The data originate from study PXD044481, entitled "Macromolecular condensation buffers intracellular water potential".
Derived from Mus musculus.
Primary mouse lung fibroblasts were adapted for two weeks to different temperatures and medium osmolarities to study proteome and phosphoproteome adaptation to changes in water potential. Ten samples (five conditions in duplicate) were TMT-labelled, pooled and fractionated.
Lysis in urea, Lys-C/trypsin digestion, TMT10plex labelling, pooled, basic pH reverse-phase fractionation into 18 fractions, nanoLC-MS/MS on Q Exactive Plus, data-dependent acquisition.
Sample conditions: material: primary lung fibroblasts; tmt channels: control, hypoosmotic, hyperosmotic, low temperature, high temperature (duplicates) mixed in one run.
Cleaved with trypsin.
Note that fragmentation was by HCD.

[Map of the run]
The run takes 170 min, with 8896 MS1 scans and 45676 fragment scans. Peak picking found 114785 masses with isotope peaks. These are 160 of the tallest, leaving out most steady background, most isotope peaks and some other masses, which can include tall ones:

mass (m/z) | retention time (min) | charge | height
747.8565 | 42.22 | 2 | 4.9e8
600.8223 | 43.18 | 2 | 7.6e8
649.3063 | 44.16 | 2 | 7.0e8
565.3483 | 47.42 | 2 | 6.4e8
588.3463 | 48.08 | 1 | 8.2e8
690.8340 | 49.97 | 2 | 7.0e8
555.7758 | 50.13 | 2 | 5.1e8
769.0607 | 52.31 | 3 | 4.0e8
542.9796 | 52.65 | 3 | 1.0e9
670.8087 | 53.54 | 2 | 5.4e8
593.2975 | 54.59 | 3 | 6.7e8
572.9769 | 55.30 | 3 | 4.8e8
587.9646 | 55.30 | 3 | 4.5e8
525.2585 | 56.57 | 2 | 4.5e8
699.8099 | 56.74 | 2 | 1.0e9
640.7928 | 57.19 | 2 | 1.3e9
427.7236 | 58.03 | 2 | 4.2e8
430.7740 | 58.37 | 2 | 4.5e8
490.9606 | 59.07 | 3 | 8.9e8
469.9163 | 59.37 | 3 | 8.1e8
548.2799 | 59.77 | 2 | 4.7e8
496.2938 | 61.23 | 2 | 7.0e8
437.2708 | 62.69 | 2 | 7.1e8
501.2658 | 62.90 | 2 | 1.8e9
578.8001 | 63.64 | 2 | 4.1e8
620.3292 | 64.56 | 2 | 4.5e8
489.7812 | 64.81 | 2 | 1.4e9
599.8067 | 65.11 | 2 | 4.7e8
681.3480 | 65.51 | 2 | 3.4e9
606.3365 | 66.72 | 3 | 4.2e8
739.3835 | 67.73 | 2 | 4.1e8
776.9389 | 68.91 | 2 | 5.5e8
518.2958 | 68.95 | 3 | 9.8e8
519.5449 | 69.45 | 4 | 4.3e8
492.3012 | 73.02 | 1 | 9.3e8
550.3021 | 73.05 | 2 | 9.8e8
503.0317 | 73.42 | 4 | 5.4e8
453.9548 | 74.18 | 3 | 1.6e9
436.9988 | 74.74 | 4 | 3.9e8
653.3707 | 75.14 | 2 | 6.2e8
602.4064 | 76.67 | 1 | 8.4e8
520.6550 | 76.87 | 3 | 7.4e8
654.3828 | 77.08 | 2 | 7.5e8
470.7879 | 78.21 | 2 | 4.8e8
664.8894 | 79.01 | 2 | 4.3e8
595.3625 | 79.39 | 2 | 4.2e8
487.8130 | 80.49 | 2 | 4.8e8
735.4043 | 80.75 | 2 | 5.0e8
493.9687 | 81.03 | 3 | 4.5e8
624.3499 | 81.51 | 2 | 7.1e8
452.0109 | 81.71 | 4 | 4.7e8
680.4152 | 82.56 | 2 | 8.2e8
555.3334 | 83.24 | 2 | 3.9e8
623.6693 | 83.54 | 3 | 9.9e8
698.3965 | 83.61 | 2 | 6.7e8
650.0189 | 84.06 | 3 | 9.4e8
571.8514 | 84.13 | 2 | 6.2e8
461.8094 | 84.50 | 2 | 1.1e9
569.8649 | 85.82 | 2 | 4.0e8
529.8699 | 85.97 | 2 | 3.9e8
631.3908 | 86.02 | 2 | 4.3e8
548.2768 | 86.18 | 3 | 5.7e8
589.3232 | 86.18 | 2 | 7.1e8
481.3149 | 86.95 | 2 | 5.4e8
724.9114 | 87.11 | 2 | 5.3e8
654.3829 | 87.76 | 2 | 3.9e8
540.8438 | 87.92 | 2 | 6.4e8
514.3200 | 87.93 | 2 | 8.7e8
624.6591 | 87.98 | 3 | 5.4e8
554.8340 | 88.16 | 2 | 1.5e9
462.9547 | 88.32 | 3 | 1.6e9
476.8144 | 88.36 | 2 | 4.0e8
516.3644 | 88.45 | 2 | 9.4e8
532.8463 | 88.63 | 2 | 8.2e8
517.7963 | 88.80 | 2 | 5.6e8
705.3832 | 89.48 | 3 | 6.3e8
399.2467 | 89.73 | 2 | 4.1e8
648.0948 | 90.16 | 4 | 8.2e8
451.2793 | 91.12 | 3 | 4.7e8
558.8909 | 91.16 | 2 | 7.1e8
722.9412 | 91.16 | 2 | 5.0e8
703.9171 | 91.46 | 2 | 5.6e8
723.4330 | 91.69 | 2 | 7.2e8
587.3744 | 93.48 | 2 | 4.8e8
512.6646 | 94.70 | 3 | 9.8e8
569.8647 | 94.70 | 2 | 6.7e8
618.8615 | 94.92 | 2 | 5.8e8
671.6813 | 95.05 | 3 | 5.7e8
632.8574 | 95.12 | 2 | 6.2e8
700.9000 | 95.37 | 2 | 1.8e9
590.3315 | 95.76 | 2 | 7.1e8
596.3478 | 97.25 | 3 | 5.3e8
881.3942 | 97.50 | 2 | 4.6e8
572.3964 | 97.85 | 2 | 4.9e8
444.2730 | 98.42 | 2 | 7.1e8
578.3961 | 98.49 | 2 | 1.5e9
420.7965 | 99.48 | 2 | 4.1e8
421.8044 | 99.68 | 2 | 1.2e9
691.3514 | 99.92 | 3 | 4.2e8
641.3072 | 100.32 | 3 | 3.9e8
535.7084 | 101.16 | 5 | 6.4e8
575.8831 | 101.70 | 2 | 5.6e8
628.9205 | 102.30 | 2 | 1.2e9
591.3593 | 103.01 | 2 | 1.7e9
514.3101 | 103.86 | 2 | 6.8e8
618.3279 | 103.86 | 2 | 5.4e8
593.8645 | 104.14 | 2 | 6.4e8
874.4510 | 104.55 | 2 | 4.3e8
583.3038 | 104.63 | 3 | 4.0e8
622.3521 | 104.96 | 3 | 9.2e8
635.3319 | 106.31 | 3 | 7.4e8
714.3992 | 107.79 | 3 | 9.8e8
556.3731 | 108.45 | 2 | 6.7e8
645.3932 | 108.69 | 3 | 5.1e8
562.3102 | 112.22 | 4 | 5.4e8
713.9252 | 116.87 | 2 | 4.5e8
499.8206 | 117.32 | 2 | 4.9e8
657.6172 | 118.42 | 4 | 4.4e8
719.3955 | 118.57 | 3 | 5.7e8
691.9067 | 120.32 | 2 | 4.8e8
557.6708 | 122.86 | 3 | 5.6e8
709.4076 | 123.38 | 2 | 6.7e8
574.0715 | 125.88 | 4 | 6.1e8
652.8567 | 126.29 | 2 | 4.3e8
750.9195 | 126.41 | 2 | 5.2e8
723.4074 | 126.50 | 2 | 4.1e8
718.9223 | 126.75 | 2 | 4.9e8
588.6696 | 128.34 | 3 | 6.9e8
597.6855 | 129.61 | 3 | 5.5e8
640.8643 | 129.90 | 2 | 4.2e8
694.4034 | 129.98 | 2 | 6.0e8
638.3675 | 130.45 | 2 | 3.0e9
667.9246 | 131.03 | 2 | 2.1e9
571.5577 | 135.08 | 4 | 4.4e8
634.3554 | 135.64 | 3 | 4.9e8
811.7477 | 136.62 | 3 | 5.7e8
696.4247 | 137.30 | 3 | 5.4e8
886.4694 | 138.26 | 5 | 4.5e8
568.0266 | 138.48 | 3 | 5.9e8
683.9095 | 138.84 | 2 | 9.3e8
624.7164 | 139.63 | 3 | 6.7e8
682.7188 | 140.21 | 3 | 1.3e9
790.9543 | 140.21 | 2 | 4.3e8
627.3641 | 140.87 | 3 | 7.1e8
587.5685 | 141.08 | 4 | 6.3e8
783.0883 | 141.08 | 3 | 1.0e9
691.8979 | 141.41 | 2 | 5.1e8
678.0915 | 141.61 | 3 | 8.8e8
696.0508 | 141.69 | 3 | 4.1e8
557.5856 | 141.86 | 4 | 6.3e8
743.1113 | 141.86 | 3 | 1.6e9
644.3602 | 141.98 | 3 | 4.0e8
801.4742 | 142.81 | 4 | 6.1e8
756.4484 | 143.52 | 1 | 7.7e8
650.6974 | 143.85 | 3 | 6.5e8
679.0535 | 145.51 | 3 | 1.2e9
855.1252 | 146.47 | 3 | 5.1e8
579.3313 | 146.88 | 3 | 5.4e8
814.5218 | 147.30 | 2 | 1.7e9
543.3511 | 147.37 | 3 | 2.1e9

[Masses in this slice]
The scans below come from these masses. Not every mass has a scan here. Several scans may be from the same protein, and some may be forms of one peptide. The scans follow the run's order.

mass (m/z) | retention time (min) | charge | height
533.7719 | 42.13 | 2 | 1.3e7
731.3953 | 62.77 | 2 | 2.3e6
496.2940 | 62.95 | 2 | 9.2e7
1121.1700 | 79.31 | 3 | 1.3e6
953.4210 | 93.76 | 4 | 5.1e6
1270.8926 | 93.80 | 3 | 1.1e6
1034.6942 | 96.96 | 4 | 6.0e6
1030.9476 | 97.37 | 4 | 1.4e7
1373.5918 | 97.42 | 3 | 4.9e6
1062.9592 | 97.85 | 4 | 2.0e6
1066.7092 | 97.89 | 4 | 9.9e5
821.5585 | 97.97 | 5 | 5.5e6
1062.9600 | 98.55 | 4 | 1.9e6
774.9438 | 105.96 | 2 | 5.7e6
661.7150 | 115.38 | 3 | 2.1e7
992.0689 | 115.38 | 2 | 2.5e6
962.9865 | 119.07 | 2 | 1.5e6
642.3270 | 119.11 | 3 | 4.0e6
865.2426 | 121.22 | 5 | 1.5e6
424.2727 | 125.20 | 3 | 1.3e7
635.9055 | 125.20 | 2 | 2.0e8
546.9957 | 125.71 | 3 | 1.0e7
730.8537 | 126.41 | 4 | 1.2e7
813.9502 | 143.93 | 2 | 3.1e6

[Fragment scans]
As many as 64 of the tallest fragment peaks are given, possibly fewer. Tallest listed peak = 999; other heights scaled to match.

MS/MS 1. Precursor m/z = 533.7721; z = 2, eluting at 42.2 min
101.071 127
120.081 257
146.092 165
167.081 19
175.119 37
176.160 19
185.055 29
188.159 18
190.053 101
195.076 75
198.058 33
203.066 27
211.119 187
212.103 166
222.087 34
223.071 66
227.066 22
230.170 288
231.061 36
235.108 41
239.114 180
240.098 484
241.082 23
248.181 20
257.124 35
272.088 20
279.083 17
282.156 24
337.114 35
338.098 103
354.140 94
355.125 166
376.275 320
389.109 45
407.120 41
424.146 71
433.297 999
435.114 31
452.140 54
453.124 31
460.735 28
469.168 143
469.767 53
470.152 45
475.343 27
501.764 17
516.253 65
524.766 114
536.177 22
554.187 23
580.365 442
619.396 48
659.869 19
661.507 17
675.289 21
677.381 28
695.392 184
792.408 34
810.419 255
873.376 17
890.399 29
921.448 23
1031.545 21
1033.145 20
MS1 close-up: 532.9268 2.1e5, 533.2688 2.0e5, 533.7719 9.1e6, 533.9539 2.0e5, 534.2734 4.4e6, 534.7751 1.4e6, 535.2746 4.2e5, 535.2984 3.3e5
Assigned peaks:
| m/z | ion |
|---|---|
| 376.275 | y_1 +K(tmt) |
| 433.297 | y_2 +G |
| 580.365 | y_3 +F |
| 695.392 | y_4 +D |
| 810.419 | y_5 +D |
| 257.124 | b_2 +QQ |
| 677.381 | y_4-H2O |
| 792.408 | y_5-H2O |
| 921.448 | y_6-NH3 |
| 460.735 | y_6-H2O 2+ |
| 239.114 | b_2-H2O |
| 240.098 | b_2-NH3 |
| 354.140 | b_3-H2O |
| 355.125 | b_3-NH3 |
| 469.168 | b_4-H2O |
| 470.152 | b_4-NH3 |
| 101.071 | a_1 |
| 524.766 | prec-H2O 2+ |
| 203.066 | internal-DD-CO |
| 231.061 | internal-DD |
| 120.081 | immonium F |
| 230.170 | cleaved tag |
Match: QQDDFGK(tmt) (confident)
Source protein: Serotransferrin (TF, Q29443, Bos taurus), a common contaminant

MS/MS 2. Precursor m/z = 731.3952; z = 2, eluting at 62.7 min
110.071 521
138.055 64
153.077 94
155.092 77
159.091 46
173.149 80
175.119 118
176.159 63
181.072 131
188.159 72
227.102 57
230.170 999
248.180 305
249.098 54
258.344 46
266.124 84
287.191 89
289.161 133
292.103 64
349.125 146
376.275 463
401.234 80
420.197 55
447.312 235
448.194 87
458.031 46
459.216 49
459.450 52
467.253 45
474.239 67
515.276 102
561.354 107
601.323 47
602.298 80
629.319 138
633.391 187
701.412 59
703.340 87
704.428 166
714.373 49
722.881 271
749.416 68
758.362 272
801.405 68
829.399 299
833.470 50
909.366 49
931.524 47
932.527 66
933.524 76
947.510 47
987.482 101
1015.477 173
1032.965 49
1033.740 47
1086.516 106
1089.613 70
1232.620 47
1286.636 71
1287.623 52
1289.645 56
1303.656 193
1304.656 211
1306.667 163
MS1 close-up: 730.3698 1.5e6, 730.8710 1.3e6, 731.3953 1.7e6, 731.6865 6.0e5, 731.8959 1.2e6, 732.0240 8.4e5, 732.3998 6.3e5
Assigned peaks:
| m/z | ion |
|---|---|
| 376.275 | y_1 +K(tmt) |
| 447.312 | y_2 +A |
| 633.391 | y_3 +W |
| 704.428 | y_4 +A |
| 833.470 | y_5 +E |
| 947.510 | y_6 +N |
| 287.191 | b_1 +(tmt)-G |
| 401.234 | b_2 +N |
| 515.276 | b_3 +N |
| 629.319 | b_4 +N |
| 758.362 | b_5 +E |
| 829.399 | b_6 +A |
| 1015.477 | b_7 +W |
| 1086.516 | b_8 +A |
| 601.323 | a_4 |
| 801.405 | a_6 |
| 987.482 | a_7 |
| 722.881 | prec-NH3 2+ |
| 159.091 | immonium W |
| 230.170 | cleaved tag |
Match: (tmt)-GNNNEAWAK(tmt) (confident)
Source protein: Serotransferrin (TF, Q29443, Bos taurus), a common contaminant

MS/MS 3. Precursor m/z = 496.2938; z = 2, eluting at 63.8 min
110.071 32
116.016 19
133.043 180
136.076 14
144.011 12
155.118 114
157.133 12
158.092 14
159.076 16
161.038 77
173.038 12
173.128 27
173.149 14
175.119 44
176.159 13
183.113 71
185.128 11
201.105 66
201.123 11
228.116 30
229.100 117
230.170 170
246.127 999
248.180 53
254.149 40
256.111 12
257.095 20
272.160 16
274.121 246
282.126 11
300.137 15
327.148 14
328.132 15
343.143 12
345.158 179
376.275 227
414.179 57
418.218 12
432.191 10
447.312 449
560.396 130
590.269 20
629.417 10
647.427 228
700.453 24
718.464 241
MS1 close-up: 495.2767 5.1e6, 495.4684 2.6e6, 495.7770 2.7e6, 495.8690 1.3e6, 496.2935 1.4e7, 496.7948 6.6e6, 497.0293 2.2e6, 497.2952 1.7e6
Assigned peaks:
| m/z | ion |
|---|---|
| 376.275 | y_1 +K(tmt) |
| 447.312 | y_2 +A |
| 560.396 | y_3 +I |
| 647.427 | y_4 +S |
| 718.464 | y_5 +A |
| 274.121 | b_2 +C(cam)L |
| 345.158 | b_3 +A |
| 432.191 | b_4 +S |
| 629.417 | y_4-H2O |
| 700.453 | y_5-H2O |
| 256.111 | b_2-H2O |
| 327.148 | b_3-H2O |
| 414.179 | b_4-H2O |
| 133.043 | a_1 |
| 246.127 | a_2 |
| 157.133 | internal-LA-CO |
| 159.076 | internal-AS |
| 173.128 | internal-SI-CO |
| 183.113 | internal-SI-H2O |
| 185.128 | internal-LA |
| 201.123 | internal-SI |
| 254.149 | internal-LAS-H2O |
| 272.160 | internal-LAS |
| 230.170 | cleaved tag |
Match: C(cam)LASIAK(tmt) (confident)
Source protein: Serotransferrin (TF, Q29443, Bos taurus), a common contaminant

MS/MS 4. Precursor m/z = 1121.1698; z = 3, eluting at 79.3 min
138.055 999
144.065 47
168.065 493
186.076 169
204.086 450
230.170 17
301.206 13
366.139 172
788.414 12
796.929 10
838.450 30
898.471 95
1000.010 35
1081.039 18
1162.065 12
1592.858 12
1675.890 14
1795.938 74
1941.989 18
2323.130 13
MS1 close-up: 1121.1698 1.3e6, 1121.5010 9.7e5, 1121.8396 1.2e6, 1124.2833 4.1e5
Assigned peaks: no ion series assigned
Match: none found

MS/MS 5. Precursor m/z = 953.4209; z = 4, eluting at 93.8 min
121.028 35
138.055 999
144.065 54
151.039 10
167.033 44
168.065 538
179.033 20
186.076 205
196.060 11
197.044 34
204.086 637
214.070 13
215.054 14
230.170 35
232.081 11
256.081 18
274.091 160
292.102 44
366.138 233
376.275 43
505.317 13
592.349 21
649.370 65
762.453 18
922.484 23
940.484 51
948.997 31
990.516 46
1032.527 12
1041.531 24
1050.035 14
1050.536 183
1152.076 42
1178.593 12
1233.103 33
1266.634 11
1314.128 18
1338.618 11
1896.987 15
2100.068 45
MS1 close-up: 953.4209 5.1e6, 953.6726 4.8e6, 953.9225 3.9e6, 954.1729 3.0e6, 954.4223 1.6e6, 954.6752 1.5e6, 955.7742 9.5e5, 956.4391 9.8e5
Assigned peaks:
| m/z | ion |
|---|---|
| 376.275 | y_1 +K(tmt) |
| 505.317 | y_2 +E |
| 592.349 | y_3 +S |
| 649.370 | y_4 +G |
| 762.453 | y_5 +I |
| 922.484 | y_6 +C(cam) |
| 1266.634 | y_9 +C(cam)AL |
| 138.055 | oxonium HexNAc fragment |
| 144.065 | oxonium HexNAc fragment |
| 168.065 | oxonium HexNAc-2H2O |
| 186.076 | oxonium HexNAc-H2O |
| 204.086 | oxonium HexNAc |
| 274.091 | oxonium NeuAc-H2O |
| 292.102 | oxonium NeuAc |
| 366.138 | oxonium HexHexNAc |
| 948.997 | Y0 2+ |
| 1050.536 | Y1 2+ |
| 1152.076 | Y2 2+ |
| 1233.103 | Y3 2+ |
| 1314.128 | Y4 2+ |
| 1896.987 | Y0 |
| 2100.068 | Y1 |
| 230.170 | cleaved tag |
Match: (tmt)-N(HexNAc4Hex5NeuAc1)SSLC(cam)ALC(cam)IGSEK(tmt) (probable)
Source protein: Serotransferrin (TF, Q29443, Bos taurus), a common contaminant

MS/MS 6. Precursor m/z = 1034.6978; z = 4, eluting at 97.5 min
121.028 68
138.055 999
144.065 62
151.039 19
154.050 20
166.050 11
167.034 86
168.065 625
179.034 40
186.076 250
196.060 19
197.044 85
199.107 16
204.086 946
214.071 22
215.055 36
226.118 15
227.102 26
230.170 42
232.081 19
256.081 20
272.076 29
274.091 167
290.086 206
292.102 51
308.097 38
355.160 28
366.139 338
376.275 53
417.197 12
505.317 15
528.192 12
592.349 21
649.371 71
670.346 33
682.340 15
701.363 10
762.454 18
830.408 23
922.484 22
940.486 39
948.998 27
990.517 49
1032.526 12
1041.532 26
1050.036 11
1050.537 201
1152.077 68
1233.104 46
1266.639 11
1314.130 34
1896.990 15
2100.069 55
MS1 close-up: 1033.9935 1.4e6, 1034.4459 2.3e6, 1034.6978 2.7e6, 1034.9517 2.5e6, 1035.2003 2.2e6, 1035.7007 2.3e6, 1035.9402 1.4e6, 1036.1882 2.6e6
Assigned peaks:
| m/z | ion |
|---|---|
| 376.275 | y_1 +K(tmt) |
| 505.317 | y_2 +E |
| 592.349 | y_3 +S |
| 649.371 | y_4 +G |
| 762.454 | y_5 +I |
| 922.484 | y_6 +C(cam) |
| 1266.639 | y_9 +C(cam)AL |
| 138.055 | oxonium HexNAc fragment |
| 144.065 | oxonium HexNAc fragment |
| 168.065 | oxonium HexNAc-2H2O |
| 186.076 | oxonium HexNAc-H2O |
| 204.086 | oxonium HexNAc |
| 366.139 | oxonium HexHexNAc |
| 528.192 | oxonium Hex2HexNAc |
| 948.998 | Y0 2+ |
| 1050.537 | Y1 2+ |
| 1152.077 | Y2 2+ |
| 1233.104 | Y3 2+ |
| 1314.130 | Y4 2+ |
| 1896.990 | Y0 |
| 2100.069 | Y1 |
| 230.170 | cleaved tag |
Match: (tmt)-NSSLC(cam)ALC(cam)IGSEK(tmt) with an N-glycan of about 2239 Da, composition not settled (probable)
Source protein: Serotransferrin (TF, Q29443, Bos taurus), a common contaminant

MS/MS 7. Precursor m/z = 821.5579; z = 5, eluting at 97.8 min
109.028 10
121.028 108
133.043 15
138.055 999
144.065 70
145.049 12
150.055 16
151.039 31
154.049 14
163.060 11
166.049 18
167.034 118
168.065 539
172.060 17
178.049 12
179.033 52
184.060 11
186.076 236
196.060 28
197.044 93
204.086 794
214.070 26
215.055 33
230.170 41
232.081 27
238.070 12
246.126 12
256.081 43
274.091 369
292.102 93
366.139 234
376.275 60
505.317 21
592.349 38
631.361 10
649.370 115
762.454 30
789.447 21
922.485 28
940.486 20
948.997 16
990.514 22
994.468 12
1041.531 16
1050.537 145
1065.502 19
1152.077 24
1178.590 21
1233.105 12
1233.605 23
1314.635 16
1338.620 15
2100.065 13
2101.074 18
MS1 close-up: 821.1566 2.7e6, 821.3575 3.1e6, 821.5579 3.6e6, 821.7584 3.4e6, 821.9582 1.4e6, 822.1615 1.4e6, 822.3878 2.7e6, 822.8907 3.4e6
Assigned peaks:
| m/z | ion |
|---|---|
| 376.275 | y_1 +K(tmt) |
| 505.317 | y_2 +E |
| 592.349 | y_3 +S |
| 649.370 | y_4 +G |
| 762.454 | y_5 +I |
| 922.485 | y_6 +C(cam) |
| 631.361 | b_4 |
| 138.055 | oxonium HexNAc fragment |
| 144.065 | oxonium HexNAc fragment |
| 168.065 | oxonium HexNAc-2H2O |
| 186.076 | oxonium HexNAc-H2O |
| 204.086 | oxonium HexNAc |
| 274.091 | oxonium NeuAc-H2O |
| 292.102 | oxonium NeuAc |
| 366.139 | oxonium HexHexNAc |
| 948.997 | Y0 2+ |
| 1050.537 | Y1 2+ |
| 1152.077 | Y2 2+ |
| 1233.105 | Y3 2+ |
| 2100.065 | Y1 |
| 133.043 | immonium C(cam) |
| 230.170 | cleaved tag |
| 1233.605 | Y3 2+ isotope |
| 2101.074 | Y1 isotope |
Match: (tmt)-N(HexNAc4Hex5NeuAc2)SSLC(cam)ALC(cam)IGSEK(tmt) via the M+2 peak (probable)
Source protein: Serotransferrin (TF, Q29443, Bos taurus), a common contaminant

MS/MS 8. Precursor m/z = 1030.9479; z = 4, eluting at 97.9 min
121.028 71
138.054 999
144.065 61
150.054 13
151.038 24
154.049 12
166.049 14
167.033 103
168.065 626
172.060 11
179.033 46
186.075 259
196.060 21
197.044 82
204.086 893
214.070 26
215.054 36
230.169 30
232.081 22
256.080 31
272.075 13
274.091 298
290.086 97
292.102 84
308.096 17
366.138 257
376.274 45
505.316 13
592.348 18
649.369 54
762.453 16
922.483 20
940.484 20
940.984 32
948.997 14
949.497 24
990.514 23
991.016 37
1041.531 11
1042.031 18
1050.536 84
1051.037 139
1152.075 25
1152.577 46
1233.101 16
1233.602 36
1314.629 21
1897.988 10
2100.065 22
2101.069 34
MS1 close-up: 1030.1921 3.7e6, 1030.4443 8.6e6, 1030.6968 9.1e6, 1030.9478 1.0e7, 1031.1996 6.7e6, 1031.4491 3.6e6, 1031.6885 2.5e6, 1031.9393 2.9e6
Assigned peaks:
| m/z | ion |
|---|---|
| 376.274 | y_1 +K(tmt) |
| 505.316 | y_2 +E |
| 592.348 | y_3 +S |
| 649.369 | y_4 +G |
| 762.453 | y_5 +I |
| 922.483 | y_6 +C(cam) |
| 138.054 | oxonium HexNAc fragment |
| 144.065 | oxonium HexNAc fragment |
| 168.065 | oxonium HexNAc-2H2O |
| 186.075 | oxonium HexNAc-H2O |
| 204.086 | oxonium HexNAc |
| 366.138 | oxonium HexHexNAc |
| 948.997 | Y0 2+ |
| 1050.536 | Y1 2+ |
| 1152.075 | Y2 2+ |
| 1233.101 | Y3 2+ |
| 2100.065 | Y1 |
| 230.169 | cleaved tag |
| 949.497 | Y0 2+ isotope |
| 1051.037 | Y1 2+ isotope |
| 1152.577 | Y2 2+ isotope |
| 1233.602 | Y3 2+ isotope |
| 2101.069 | Y1 isotope |
Match: (tmt)-NSSLC(cam)ALC(cam)IGSEK(tmt), glycosylated (about 2223 Da of glycan, composition uncertain), taking the precursor as the M+1 isotope peak (probable)
Source protein: Serotransferrin (TF, Q29443, Bos taurus), a common contaminant

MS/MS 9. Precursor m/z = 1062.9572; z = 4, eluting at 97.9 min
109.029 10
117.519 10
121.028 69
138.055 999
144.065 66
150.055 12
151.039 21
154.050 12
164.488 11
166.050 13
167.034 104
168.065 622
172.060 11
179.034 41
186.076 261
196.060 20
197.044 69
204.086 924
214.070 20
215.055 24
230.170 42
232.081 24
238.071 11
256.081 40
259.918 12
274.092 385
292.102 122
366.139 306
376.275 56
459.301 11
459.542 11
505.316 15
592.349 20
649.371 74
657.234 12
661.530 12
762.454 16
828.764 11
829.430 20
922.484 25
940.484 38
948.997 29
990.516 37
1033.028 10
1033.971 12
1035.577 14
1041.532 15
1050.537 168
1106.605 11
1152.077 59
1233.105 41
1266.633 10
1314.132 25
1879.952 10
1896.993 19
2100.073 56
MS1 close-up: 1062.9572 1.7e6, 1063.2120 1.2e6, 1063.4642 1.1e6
Assigned peaks:
| m/z | ion |
|---|---|
| 376.275 | y_1 +K(tmt) |
| 505.316 | y_2 +E |
| 592.349 | y_3 +S |
| 649.371 | y_4 +G |
| 762.454 | y_5 +I |
| 922.484 | y_6 +C(cam) |
| 1035.577 | y_7 +L |
| 1106.605 | y_8 +A |
| 1266.633 | y_9 +C(cam) |
| 138.055 | oxonium HexNAc fragment |
| 144.065 | oxonium HexNAc fragment |
| 168.065 | oxonium HexNAc-2H2O |
| 186.076 | oxonium HexNAc-H2O |
| 204.086 | oxonium HexNAc |
| 274.092 | oxonium NeuAc-H2O |
| 292.102 | oxonium NeuAc |
| 366.139 | oxonium HexHexNAc |
| 657.234 | oxonium HexHexNAcNeuAc |
| 948.997 | Y0 2+ |
| 1050.537 | Y1 2+ |
| 1152.077 | Y2 2+ |
| 1233.105 | Y3 2+ |
| 1314.132 | Y4 2+ |
| 1896.993 | Y0 |
| 2100.073 | Y1 |
| 230.170 | cleaved tag |
Match: (tmt)-NSSLC(cam)ALC(cam)IGSEK(tmt) plus an N-glycan near 2352 Da; its composition is open (probable)
Source protein: Serotransferrin (TF, Q29443, Bos taurus), a common contaminant

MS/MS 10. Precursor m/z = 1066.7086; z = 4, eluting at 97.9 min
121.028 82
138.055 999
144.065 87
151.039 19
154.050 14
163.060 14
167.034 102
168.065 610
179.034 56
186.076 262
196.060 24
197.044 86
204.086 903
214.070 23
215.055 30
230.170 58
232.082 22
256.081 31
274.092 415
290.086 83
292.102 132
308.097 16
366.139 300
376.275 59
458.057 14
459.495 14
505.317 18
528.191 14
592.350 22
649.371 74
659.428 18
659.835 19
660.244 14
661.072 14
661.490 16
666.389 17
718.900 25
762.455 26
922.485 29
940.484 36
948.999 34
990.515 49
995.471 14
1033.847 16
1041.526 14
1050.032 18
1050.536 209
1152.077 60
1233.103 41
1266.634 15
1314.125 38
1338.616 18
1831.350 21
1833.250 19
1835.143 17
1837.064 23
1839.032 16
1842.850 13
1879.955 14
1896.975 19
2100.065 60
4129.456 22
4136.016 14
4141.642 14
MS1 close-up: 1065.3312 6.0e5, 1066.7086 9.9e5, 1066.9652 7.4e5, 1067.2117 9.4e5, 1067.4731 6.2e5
Assigned peaks:
| m/z | ion |
|---|---|
| 376.275 | y_1 +K(tmt) |
| 505.317 | y_2 +E |
| 592.350 | y_3 +S |
| 649.371 | y_4 +G |
| 762.455 | y_5 +I |
| 922.485 | y_6 +C(cam) |
| 1266.634 | y_9 +C(cam)AL |
| 138.055 | oxonium HexNAc fragment |
| 144.065 | oxonium HexNAc fragment |
| 168.065 | oxonium HexNAc-2H2O |
| 186.076 | oxonium HexNAc-H2O |
| 204.086 | oxonium HexNAc |
| 274.092 | oxonium NeuAc-H2O |
| 292.102 | oxonium NeuAc |
| 366.139 | oxonium HexHexNAc |
| 528.191 | oxonium Hex2HexNAc |
| 948.999 | Y0 2+ |
| 1050.536 | Y1 2+ |
| 1152.077 | Y2 2+ |
| 1233.103 | Y3 2+ |
| 1314.125 | Y4 2+ |
| 1896.975 | Y0 |
| 2100.065 | Y1 |
| 230.170 | cleaved tag |
Match: (tmt)-NSSLC(cam)ALC(cam)IGSEK(tmt) plus an N-glycan near 2367 Da; its composition is open (probable)
Source protein: Serotransferrin (TF, Q29443, Bos taurus), a common contaminant

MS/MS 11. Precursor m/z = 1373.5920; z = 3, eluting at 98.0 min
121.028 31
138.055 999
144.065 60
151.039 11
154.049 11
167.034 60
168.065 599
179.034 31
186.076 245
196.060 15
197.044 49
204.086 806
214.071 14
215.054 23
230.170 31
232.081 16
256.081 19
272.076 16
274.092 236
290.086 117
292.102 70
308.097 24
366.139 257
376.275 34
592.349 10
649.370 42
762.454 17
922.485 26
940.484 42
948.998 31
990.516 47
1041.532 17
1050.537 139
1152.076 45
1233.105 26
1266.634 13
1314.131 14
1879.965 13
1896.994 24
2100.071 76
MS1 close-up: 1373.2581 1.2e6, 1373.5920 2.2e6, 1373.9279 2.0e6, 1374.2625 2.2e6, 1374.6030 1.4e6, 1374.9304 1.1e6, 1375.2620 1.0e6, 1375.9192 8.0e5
Assigned peaks:
| m/z | ion |
|---|---|
| 376.275 | y_1 +K(tmt) |
| 592.349 | y_3 +SE |
| 649.370 | y_4 +G |
| 762.454 | y_5 +I |
| 922.485 | y_6 +C(cam) |
| 1266.634 | y_9 +C(cam)AL |
| 138.055 | oxonium HexNAc fragment |
| 144.065 | oxonium HexNAc fragment |
| 168.065 | oxonium HexNAc-2H2O |
| 186.076 | oxonium HexNAc-H2O |
| 204.086 | oxonium HexNAc |
| 274.092 | oxonium NeuAc-H2O |
| 290.086 | oxonium NeuGc-H2O |
| 292.102 | oxonium NeuAc |
| 308.097 | oxonium NeuGc |
| 366.139 | oxonium HexHexNAc |
| 948.998 | Y0 2+ |
| 1050.537 | Y1 2+ |
| 1152.076 | Y2 2+ |
| 1233.105 | Y3 2+ |
| 1314.131 | Y4 2+ |
| 1896.994 | Y0 |
| 2100.071 | Y1 |
| 230.170 | cleaved tag |
Match: (tmt)-N(HexNAc4Hex5NeuAc1NeuGc1)SSLC(cam)ALC(cam)IGSEK(tmt) via the M+1 peak (probable)
Source protein: Serotransferrin (TF, Q29443, Bos taurus), a common contaminant

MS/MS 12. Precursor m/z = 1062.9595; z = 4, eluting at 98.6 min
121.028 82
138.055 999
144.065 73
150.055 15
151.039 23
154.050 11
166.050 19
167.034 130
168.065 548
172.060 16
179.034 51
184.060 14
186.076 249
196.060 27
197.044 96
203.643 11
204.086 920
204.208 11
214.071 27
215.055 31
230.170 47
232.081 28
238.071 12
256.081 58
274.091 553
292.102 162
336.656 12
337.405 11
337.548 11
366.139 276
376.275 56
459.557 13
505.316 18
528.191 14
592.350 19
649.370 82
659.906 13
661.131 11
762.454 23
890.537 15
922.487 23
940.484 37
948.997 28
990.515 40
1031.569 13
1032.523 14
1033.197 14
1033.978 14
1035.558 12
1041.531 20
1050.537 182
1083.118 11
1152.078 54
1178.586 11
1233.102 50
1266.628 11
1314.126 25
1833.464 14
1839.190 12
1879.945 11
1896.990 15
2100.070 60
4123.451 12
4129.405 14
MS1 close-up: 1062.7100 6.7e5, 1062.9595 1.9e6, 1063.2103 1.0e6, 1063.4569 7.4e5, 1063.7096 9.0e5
Assigned peaks:
| m/z | ion |
|---|---|
| 376.275 | y_1 +K(tmt) |
| 505.316 | y_2 +E |
| 592.350 | y_3 +S |
| 649.370 | y_4 +G |
| 762.454 | y_5 +I |
| 922.487 | y_6 +C(cam) |
| 1035.558 | y_7 +L |
| 1266.628 | y_9 +C(cam)A |
| 138.055 | oxonium HexNAc fragment |
| 144.065 | oxonium HexNAc fragment |
| 168.065 | oxonium HexNAc-2H2O |
| 186.076 | oxonium HexNAc-H2O |
| 204.086 | oxonium HexNAc |
| 274.091 | oxonium NeuAc-H2O |
| 292.102 | oxonium NeuAc |
| 366.139 | oxonium HexHexNAc |
| 528.191 | oxonium Hex2HexNAc |
| 948.997 | Y0 2+ |
| 1050.537 | Y1 2+ |
| 1152.078 | Y2 2+ |
| 1233.102 | Y3 2+ |
| 1314.126 | Y4 2+ |
| 1896.990 | Y0 |
| 2100.070 | Y1 |
| 230.170 | cleaved tag |
Match: (tmt)-N(HexNAc4Hex5Fuc1NeuAc2)SSLC(cam)ALC(cam)IGSEK(tmt) via the M+1 peak (probable)
Source protein: Serotransferrin (TF, Q29443, Bos taurus), a common contaminant

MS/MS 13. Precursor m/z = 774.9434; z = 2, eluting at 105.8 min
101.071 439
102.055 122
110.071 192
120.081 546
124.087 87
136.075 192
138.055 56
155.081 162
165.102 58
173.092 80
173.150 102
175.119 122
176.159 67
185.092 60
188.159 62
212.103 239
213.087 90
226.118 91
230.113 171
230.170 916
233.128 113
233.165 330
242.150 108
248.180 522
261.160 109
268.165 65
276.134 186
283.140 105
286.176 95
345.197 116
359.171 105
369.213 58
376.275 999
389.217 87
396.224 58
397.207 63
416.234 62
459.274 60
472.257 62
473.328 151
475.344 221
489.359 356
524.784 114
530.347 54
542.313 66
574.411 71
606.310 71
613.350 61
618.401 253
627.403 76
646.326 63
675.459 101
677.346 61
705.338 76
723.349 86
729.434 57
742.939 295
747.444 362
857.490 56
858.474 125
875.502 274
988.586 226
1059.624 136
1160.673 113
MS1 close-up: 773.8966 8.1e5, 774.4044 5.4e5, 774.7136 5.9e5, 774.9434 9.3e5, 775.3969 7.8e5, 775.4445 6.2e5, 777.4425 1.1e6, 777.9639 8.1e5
Assigned peaks:
| m/z | ion |
|---|---|
| 376.275 | y_1 +K(tmt) |
| 489.359 | y_2 +I |
| 618.401 | y_3 +E |
| 747.444 | y_4 +E |
| 875.502 | y_5 +Q |
| 988.586 | y_6 +L |
| 1059.624 | y_7 +A |
| 1160.673 | y_8 +T |
| 261.160 | b_2 +LF |
| 389.217 | b_3 +Q |
| 729.434 | y_4-H2O |
| 857.490 | y_5-H2O |
| 858.474 | y_5-NH3 |
| 472.257 | b_4-H2O |
| 233.165 | a_2 |
| 268.165 | internal-TAL-H2O |
| 286.176 | internal-TAL |
| 101.071 | immonium Q |
| 102.055 | immonium E |
| 120.081 | immonium F |
| 230.170 | cleaved tag |
Match: LFQTALQEEIK(tmt) (confident)
Source protein: Ras GTPase-activating-like protein IQGAP1 (Iqgap1, Q9JKF1)

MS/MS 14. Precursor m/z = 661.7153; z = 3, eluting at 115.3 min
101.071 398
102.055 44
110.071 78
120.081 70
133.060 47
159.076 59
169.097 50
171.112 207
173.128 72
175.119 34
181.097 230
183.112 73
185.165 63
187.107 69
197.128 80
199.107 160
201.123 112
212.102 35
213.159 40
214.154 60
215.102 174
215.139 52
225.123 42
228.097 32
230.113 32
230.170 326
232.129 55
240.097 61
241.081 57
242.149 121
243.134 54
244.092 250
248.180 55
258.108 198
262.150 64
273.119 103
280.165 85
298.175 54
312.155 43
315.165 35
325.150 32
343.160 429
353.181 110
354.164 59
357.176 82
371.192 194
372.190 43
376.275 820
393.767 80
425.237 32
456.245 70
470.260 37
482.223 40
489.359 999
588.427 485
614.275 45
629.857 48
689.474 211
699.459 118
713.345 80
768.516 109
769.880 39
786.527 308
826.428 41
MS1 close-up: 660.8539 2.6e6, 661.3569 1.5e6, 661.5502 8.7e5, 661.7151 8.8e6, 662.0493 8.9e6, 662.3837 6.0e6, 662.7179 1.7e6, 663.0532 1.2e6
Assigned peaks:
| m/z | ion |
|---|---|
| 376.275 | y_1 +K(tmt) |
| 489.359 | y_2 +I |
| 588.427 | y_3 +V |
| 689.474 | y_4 +T |
| 786.527 | y_5 +P |
| 393.767 | y_5 2+ |
| 215.102 | b_2 +VD |
| 343.160 | b_3 +Q |
| 456.245 | b_4 +I |
| 713.345 | b_6 +QE |
| 826.428 | b_7 +I |
| 768.516 | y_5-H2O |
| 325.150 | b_3-H2O |
| 187.107 | a_2 |
| 315.165 | a_3 |
| 159.076 | internal-TG |
| 171.112 | internal-PT-CO |
| 173.128 | internal-VT-CO |
| 181.097 | internal-PT-H2O |
| 183.112 | internal-VT-H2O |
| 185.165 | internal-IV-CO |
| 199.107 | internal-PT |
| 201.123 | internal-VT |
| 212.102 | internal-NP |
| 213.159 | internal-IV |
| 214.154 | internal-QI-CO |
| 215.139 | internal-EI-CO |
| 225.123 | internal-EI-H2O |
| 230.113 | internal-QE-CO |
| 240.097 | internal-QE-H2O |
| 242.149 | internal-QI |
| 243.134 | internal-EI |
| 244.092 | internal-DQ |
| 258.108 | internal-QE |
| 273.119 | internal-TGN |
| 280.165 | internal-PTV-H2O |
| 298.175 | internal-PTV |
| 353.181 | internal-IQE-H2O |
| 357.176 | internal-DQI |
| 371.192 | internal-IQE |
| 372.190 | internal-VTGN |
| 470.260 | internal-QEIV |
| 101.071 | immonium Q |
| 102.055 | immonium E |
| 230.170 | cleaved tag |
Match: VDQIQEIVTGNPTVIK(tmt) (confident)
Source protein: Ras GTPase-activating-like protein IQGAP1 (Iqgap1, Q9JKF1)

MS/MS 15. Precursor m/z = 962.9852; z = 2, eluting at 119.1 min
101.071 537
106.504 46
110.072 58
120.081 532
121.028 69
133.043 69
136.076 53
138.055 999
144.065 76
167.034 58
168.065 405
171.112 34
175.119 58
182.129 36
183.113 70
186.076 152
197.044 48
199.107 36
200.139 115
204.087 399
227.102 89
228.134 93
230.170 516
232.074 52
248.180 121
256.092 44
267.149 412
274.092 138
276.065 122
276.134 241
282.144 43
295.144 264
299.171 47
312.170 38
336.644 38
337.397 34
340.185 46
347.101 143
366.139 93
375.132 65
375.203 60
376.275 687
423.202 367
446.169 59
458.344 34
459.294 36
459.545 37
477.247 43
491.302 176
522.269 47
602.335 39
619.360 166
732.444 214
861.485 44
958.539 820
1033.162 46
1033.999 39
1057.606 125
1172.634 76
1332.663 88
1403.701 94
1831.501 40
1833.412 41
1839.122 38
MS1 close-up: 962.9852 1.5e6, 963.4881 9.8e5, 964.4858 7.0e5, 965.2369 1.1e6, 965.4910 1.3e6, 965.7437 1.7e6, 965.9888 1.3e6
Assigned peaks:
| m/z | ion |
|---|---|
| 376.275 | y_1 +K(tmt) |
| 491.302 | y_2 +D |
| 619.360 | y_3 +Q |
| 732.444 | y_4 +L |
| 861.485 | y_5 +E |
| 958.539 | y_6 +P |
| 1057.606 | y_7 +V |
| 1172.634 | y_8 +D |
| 1332.663 | y_9 +C(cam) |
| 1403.701 | y_10 +A |
| 295.144 | b_2 +FF |
| 423.202 | b_3 +Q |
| 522.269 | b_4 +V |
| 602.335 | y_3-NH3 |
| 267.149 | a_2 |
| 171.112 | internal-VA |
| 199.107 | internal-PE-CO |
| 200.139 | internal-QV-CO |
| 227.102 | internal-PE |
| 228.134 | internal-QV |
| 232.074 | internal-AC(cam) |
| 276.065 | internal-C(cam)D |
| 276.134 | internal-FQ |
| 299.171 | internal-QVA |
| 340.185 | internal-PEL |
| 347.101 | internal-AC(cam)D |
| 375.132 | internal-C(cam)DV |
| 375.203 | internal-FQV |
| 446.169 | internal-VAC(cam)D |
| 101.071 | immonium Q |
| 120.081 | immonium F |
| 133.043 | immonium C(cam) |
| 230.170 | cleaved tag |
Match: FFQVAC(cam)DVPELQDK(tmt) (confident)
Source protein: Ras GTPase-activating-like protein IQGAP1 (Iqgap1, Q9JKF1)

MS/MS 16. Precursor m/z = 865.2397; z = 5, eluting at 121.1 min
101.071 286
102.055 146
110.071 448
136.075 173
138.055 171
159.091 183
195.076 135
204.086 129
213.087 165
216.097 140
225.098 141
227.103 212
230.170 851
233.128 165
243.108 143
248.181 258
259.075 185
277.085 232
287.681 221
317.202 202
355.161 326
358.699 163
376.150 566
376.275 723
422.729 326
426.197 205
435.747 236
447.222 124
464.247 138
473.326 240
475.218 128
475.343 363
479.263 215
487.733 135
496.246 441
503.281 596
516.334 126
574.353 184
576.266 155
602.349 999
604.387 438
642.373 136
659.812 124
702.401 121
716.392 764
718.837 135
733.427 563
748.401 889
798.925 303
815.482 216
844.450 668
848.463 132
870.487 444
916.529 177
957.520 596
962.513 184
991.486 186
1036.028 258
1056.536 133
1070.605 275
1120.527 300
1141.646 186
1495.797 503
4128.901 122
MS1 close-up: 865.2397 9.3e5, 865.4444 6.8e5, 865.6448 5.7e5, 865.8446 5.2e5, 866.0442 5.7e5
Assigned peaks:
| m/z | ion |
|---|---|
| 376.275 | y_1 +K(tmt) |
| 475.343 | y_2 +V |
| 604.387 | y_3 +E |
| 733.427 | y_4 +E |
| 870.487 | y_5 +H |
| 435.747 | y_5 2+ |
| 957.520 | y_6 +S |
| 479.263 | y_6 2+ |
| 1070.605 | y_7 +L |
| 1141.646 | y_8 +A |
| 1495.797 | y_11 +PEQ |
| 748.401 | y_11 2+ |
| 798.925 | y_12 2+ +T |
| 848.463 | y_13 2+ +V |
| 1036.028 | y_16 2+ +PYD |
| 962.513 | y_22 3+ |
| 317.202 | b_1 +(tmt)-S |
| 503.281 | b_2 +W |
| 602.349 | b_3 +V |
| 716.392 | b_4 +N |
| 844.450 | b_5 +Q |
| 991.486 | b_6 +M(ox) |
| 1120.527 | b_7 +E |
| 1056.536 | b_7-CH4SO |
| 574.353 | a_3 |
| 216.097 | internal-SQ |
| 225.098 | internal-SH |
| 227.103 | internal-PE |
| 243.108 | internal-NQ |
| 259.075 | internal-M(ox)E-H2O |
| 277.085 | internal-M(ox)E |
| 355.161 | internal-PEQ |
| 376.150 | internal-PYD |
| 426.197 | internal-PEQA |
| 475.218 | internal-PYDV |
| 516.334 | internal-ASK(tmt) |
| 576.266 | internal-PYDVT |
| 101.071 | immonium Q |
| 102.055 | immonium E |
| 110.071 | immonium H |
| 136.075 | immonium Y |
| 159.091 | immonium W |
| 230.170 | cleaved tag |
Match: (tmt)-SWVNQM(ox)ESQTGEASK(tmt)LPYDVTPEQALSHEEVK(tmt) via the M+1 peak (probable) / (tmt)-SWVNQM(ox)ESQ(deam)TGEASK(tmt)LPYDVTPEQALSHEEVK(tmt) (unlikely)
Source protein: Ras GTPase-activating-like protein IQGAP1 (Iqgap1, Q9JKF1)

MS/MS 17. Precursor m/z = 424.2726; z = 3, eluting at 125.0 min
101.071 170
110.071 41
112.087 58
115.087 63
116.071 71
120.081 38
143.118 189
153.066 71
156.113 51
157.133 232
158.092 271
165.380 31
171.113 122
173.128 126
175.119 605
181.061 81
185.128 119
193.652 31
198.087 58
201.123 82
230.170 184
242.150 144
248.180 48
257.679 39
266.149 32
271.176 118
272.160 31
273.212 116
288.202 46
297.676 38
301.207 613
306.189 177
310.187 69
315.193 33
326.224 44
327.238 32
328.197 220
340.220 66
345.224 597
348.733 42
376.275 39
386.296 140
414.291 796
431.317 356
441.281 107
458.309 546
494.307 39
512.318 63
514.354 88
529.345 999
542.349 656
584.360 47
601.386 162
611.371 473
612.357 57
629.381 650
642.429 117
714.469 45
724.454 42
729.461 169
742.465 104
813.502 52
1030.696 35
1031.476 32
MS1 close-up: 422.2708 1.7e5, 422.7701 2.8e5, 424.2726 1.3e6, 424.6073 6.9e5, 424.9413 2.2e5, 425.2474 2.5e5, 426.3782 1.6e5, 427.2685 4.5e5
Assigned peaks:
| m/z | ion |
|---|---|
| 175.119 | y_1 +R |
| 288.202 | y_2 +L |
| 345.224 | y_3 +G |
| 458.309 | y_4 +L |
| 529.345 | y_5 +A |
| 642.429 | y_6 +L |
| 729.461 | y_7 +S |
| 301.207 | b_1 +(tmt)-A |
| 414.291 | b_2 +L |
| 542.349 | b_3 +Q |
| 629.381 | b_4 +S |
| 742.465 | b_5 +L |
| 813.502 | b_6 +A |
| 158.092 | y_1-NH3 |
| 271.176 | y_2-NH3 |
| 328.197 | y_3-NH3 |
| 441.281 | y_4-NH3 |
| 512.318 | y_5-NH3 |
| 611.371 | b_4-H2O |
| 612.357 | b_4-NH3 |
| 724.454 | b_5-H2O |
| 273.212 | a_1 |
| 386.296 | a_2 |
| 514.354 | a_3 |
| 601.386 | a_4 |
| 714.469 | a_5 |
| 143.118 | internal-LG-CO |
| 157.133 | internal-LA-CO |
| 171.113 | internal-LG |
| 173.128 | internal-SL-CO |
| 185.128 | internal-LA |
| 201.123 | internal-SL |
| 242.150 | internal-LQ |
| 272.160 | internal-SLA |
| 101.071 | immonium Q |
| 112.087 | immonium R-NH3 |
| 230.170 | cleaved tag |
Match: (tmt)-ALQSLALGLR (confident)
Source protein: Ras GTPase-activating-like protein IQGAP1 (Iqgap1, Q9JKF1)

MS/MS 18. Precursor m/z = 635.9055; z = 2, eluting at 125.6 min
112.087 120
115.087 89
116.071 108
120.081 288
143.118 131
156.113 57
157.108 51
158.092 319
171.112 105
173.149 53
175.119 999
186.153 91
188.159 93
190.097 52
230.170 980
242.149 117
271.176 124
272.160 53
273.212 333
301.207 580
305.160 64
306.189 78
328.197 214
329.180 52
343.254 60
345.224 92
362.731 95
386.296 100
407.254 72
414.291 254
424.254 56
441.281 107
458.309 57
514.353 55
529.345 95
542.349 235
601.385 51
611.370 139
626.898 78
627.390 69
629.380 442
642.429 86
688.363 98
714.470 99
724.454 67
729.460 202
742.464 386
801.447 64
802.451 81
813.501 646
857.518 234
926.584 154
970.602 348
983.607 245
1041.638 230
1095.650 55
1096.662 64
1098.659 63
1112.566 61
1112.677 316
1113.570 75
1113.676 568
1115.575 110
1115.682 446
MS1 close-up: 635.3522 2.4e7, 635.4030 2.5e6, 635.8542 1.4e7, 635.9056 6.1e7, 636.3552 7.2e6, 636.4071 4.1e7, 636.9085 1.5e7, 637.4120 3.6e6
The same neutral mass as scan 17, in a different charge state. The peaks in common include that scan's b_5, b_6, y_1, y_3, y_4, y_5, y_6 and y_7.
Assigned peaks:
| m/z | ion |
|---|---|
| 175.119 | y_1 +R |
| 345.224 | y_3 +GL |
| 458.309 | y_4 +L |
| 529.345 | y_5 +A |
| 642.429 | y_6 +L |
| 729.460 | y_7 +S |
| 857.518 | y_8 +Q |
| 970.602 | y_9 +L |
| 301.207 | b_1 +(tmt)-A |
| 414.291 | b_2 +L |
| 542.349 | b_3 +Q |
| 629.380 | b_4 +S |
| 742.464 | b_5 +L |
| 813.501 | b_6 +A |
| 926.584 | b_7 +L |
| 983.607 | b_8 +G |
| 157.108 | y_1-H2O |
| 158.092 | y_1-NH3 |
| 271.176 | y_2-NH3 |
| 328.197 | y_3-NH3 |
| 441.281 | y_4-NH3 |
| 611.370 | b_4-H2O |
| 724.454 | b_5-H2O |
| 273.212 | a_1 |
| 386.296 | a_2 |
| 514.353 | a_3 |
| 601.385 | a_4 |
| 714.470 | a_5 |
| 626.898 | prec-H2O 2+ |
| 627.390 | prec-NH3 2+ |
| 143.118 | internal-LG-CO |
| 171.112 | internal-LG |
| 242.149 | internal-LQ |
| 272.160 | internal-SLA |
| 329.180 | internal-LQS |
| 112.087 | immonium R-NH3 |
| 230.170 | cleaved tag |
Match: (tmt)-ALQSLALGLR (confident)
Source protein: Ras GTPase-activating-like protein IQGAP1 (Iqgap1, Q9JKF1)

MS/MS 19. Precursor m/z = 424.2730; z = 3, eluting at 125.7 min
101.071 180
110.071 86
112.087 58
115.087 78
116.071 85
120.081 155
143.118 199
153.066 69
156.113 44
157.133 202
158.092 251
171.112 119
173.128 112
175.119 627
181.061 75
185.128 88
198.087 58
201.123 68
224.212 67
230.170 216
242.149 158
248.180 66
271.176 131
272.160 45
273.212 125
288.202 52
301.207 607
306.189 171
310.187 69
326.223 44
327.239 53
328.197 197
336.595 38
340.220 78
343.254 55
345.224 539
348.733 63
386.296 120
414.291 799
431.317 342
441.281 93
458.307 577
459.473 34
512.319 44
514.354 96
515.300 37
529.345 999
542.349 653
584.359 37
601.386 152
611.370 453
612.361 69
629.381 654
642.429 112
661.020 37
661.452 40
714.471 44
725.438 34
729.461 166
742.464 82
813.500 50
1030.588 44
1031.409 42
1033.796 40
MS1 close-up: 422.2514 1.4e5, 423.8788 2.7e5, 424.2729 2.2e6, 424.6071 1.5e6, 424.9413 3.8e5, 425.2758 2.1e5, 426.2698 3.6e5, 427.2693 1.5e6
The same neutral mass as scan 18, at another charge and at about the same time. Recurring here: scan 18's b_5, b_6, y_1, y_3, y_4, y_5, y_6 and y_7.
Assigned peaks:
| m/z | ion |
|---|---|
| 175.119 | y_1 +R |
| 288.202 | y_2 +L |
| 345.224 | y_3 +G |
| 458.307 | y_4 +L |
| 529.345 | y_5 +A |
| 642.429 | y_6 +L |
| 729.461 | y_7 +S |
| 301.207 | b_1 +(tmt)-A |
| 414.291 | b_2 +L |
| 542.349 | b_3 +Q |
| 629.381 | b_4 +S |
| 742.464 | b_5 +L |
| 813.500 | b_6 +A |
| 158.092 | y_1-NH3 |
| 271.176 | y_2-NH3 |
| 328.197 | y_3-NH3 |
| 441.281 | y_4-NH3 |
| 512.319 | y_5-NH3 |
| 611.370 | b_4-H2O |
| 725.438 | b_5-NH3 |
| 273.212 | a_1 |
| 386.296 | a_2 |
| 514.354 | a_3 |
| 601.386 | a_4 |
| 714.471 | a_5 |
| 143.118 | internal-LG-CO |
| 157.133 | internal-LA-CO |
| 171.112 | internal-LG |
| 173.128 | internal-SL-CO |
| 185.128 | internal-LA |
| 201.123 | internal-SL |
| 242.149 | internal-LQ |
| 272.160 | internal-SLA |
| 101.071 | immonium Q |
| 112.087 | immonium R-NH3 |
| 230.170 | cleaved tag |
Match: (tmt)-ALQSLALGLR (confident)
Source protein: Ras GTPase-activating-like protein IQGAP1 (Iqgap1, Q9JKF1)

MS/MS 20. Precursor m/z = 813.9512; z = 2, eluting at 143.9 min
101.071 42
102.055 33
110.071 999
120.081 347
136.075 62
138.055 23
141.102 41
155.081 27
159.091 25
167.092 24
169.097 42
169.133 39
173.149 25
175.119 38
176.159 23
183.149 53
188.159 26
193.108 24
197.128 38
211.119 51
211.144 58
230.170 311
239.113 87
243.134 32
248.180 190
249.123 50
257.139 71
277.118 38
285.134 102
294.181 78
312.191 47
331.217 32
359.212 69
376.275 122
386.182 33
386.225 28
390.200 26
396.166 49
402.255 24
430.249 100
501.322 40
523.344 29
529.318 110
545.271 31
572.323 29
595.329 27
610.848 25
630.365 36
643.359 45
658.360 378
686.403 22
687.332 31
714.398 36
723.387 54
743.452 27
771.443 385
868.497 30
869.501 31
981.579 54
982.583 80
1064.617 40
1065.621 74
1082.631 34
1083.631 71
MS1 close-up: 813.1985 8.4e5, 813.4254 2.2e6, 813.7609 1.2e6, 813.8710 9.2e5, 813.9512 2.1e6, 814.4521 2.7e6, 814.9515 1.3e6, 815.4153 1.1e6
Assigned peaks: no ion series assigned
Match: none found

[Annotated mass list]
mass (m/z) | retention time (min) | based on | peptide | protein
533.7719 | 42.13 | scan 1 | QQDDFGK(tmt) | TF of Bos taurus, a contaminant
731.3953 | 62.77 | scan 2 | (tmt)-GNNNEAWAK(tmt) | TF of Bos taurus, a contaminant
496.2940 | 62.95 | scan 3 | C(cam)LASIAK(tmt) | TF of Bos taurus, a contaminant
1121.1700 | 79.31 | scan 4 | unassigned | -
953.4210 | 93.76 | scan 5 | (tmt)-N(HexNAc4Hex5NeuAc1)SSLC(cam)ALC(cam)IGSEK(tmt) | TF of Bos taurus, a contaminant
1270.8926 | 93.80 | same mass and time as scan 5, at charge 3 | (tmt)-N(HexNAc4Hex5NeuAc1)SSLC(cam)ALC(cam)IGSEK(tmt) | TF of Bos taurus, a contaminant
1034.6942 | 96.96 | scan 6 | (tmt)-NSSLC(cam)ALC(cam)IGSEK(tmt) carrying about 2239 Da of N-glycan of unsettled composition | TF of Bos taurus, a contaminant
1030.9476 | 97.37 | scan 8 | (tmt)-NSSLC(cam)ALC(cam)IGSEK(tmt) carrying about 2223 Da of N-glycan of unsettled composition, taking the precursor as the M+1 isotope peak | TF of Bos taurus, a contaminant
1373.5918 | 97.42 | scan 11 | (tmt)-N(HexNAc4Hex5NeuAc1NeuGc1)SSLC(cam)ALC(cam)IGSEK(tmt) via the M+1 peak | TF of Bos taurus, a contaminant
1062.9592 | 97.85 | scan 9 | (tmt)-NSSLC(cam)ALC(cam)IGSEK(tmt) carrying about 2352 Da of N-glycan of unsettled composition | TF of Bos taurus, a contaminant
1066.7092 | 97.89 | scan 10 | (tmt)-NSSLC(cam)ALC(cam)IGSEK(tmt), glycosylated (about 2367 Da of glycan, composition uncertain) | TF of Bos taurus, a contaminant
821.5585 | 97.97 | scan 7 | (tmt)-N(HexNAc4Hex5NeuAc2)SSLC(cam)ALC(cam)IGSEK(tmt) via the M+2 peak | TF of Bos taurus, a contaminant
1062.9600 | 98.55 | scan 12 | (tmt)-N(HexNAc4Hex5Fuc1NeuAc2)SSLC(cam)ALC(cam)IGSEK(tmt) via the M+1 peak | TF of Bos taurus, a contaminant
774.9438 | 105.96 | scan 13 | LFQTALQEEIK(tmt) | Iqgap1
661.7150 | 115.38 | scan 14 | VDQIQEIVTGNPTVIK(tmt) | Iqgap1
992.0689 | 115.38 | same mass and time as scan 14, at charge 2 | VDQIQEIVTGNPTVIK(tmt) | Iqgap1
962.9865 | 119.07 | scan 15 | FFQVAC(cam)DVPELQDK(tmt) | Iqgap1
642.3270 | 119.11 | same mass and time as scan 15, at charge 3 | FFQVAC(cam)DVPELQDK(tmt) | Iqgap1
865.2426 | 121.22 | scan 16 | (tmt)-SWVNQM(ox)ESQTGEASK(tmt)LPYDVTPEQALSHEEVK(tmt) via the M+1 peak | Iqgap1
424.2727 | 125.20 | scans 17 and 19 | (tmt)-ALQSLALGLR | Iqgap1
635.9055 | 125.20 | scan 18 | (tmt)-ALQSLALGLR | Iqgap1
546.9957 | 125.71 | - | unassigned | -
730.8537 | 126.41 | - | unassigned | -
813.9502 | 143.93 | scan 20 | unassigned | -

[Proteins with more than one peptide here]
- Scans 1, 2, 3, 5, 6, 7, 8, 9, 10, 11 and 12: 4 peptides of Serotransferrin (TF, Q29443, Bos taurus), a common contaminant. These scans cover residues 514-526, 570-578, 630-636 and 663-669 of its 704 residues.
- Scans 13, 14, 15, 16, 17, 18 and 19: 5 peptides of Ras GTPase-activating-like protein IQGAP1 (Iqgap1, Q9JKF1). These scans cover residues 327-336, 1025-1035, 1038-1053, 1097-1128 and 1265-1278 of its 1657 residues.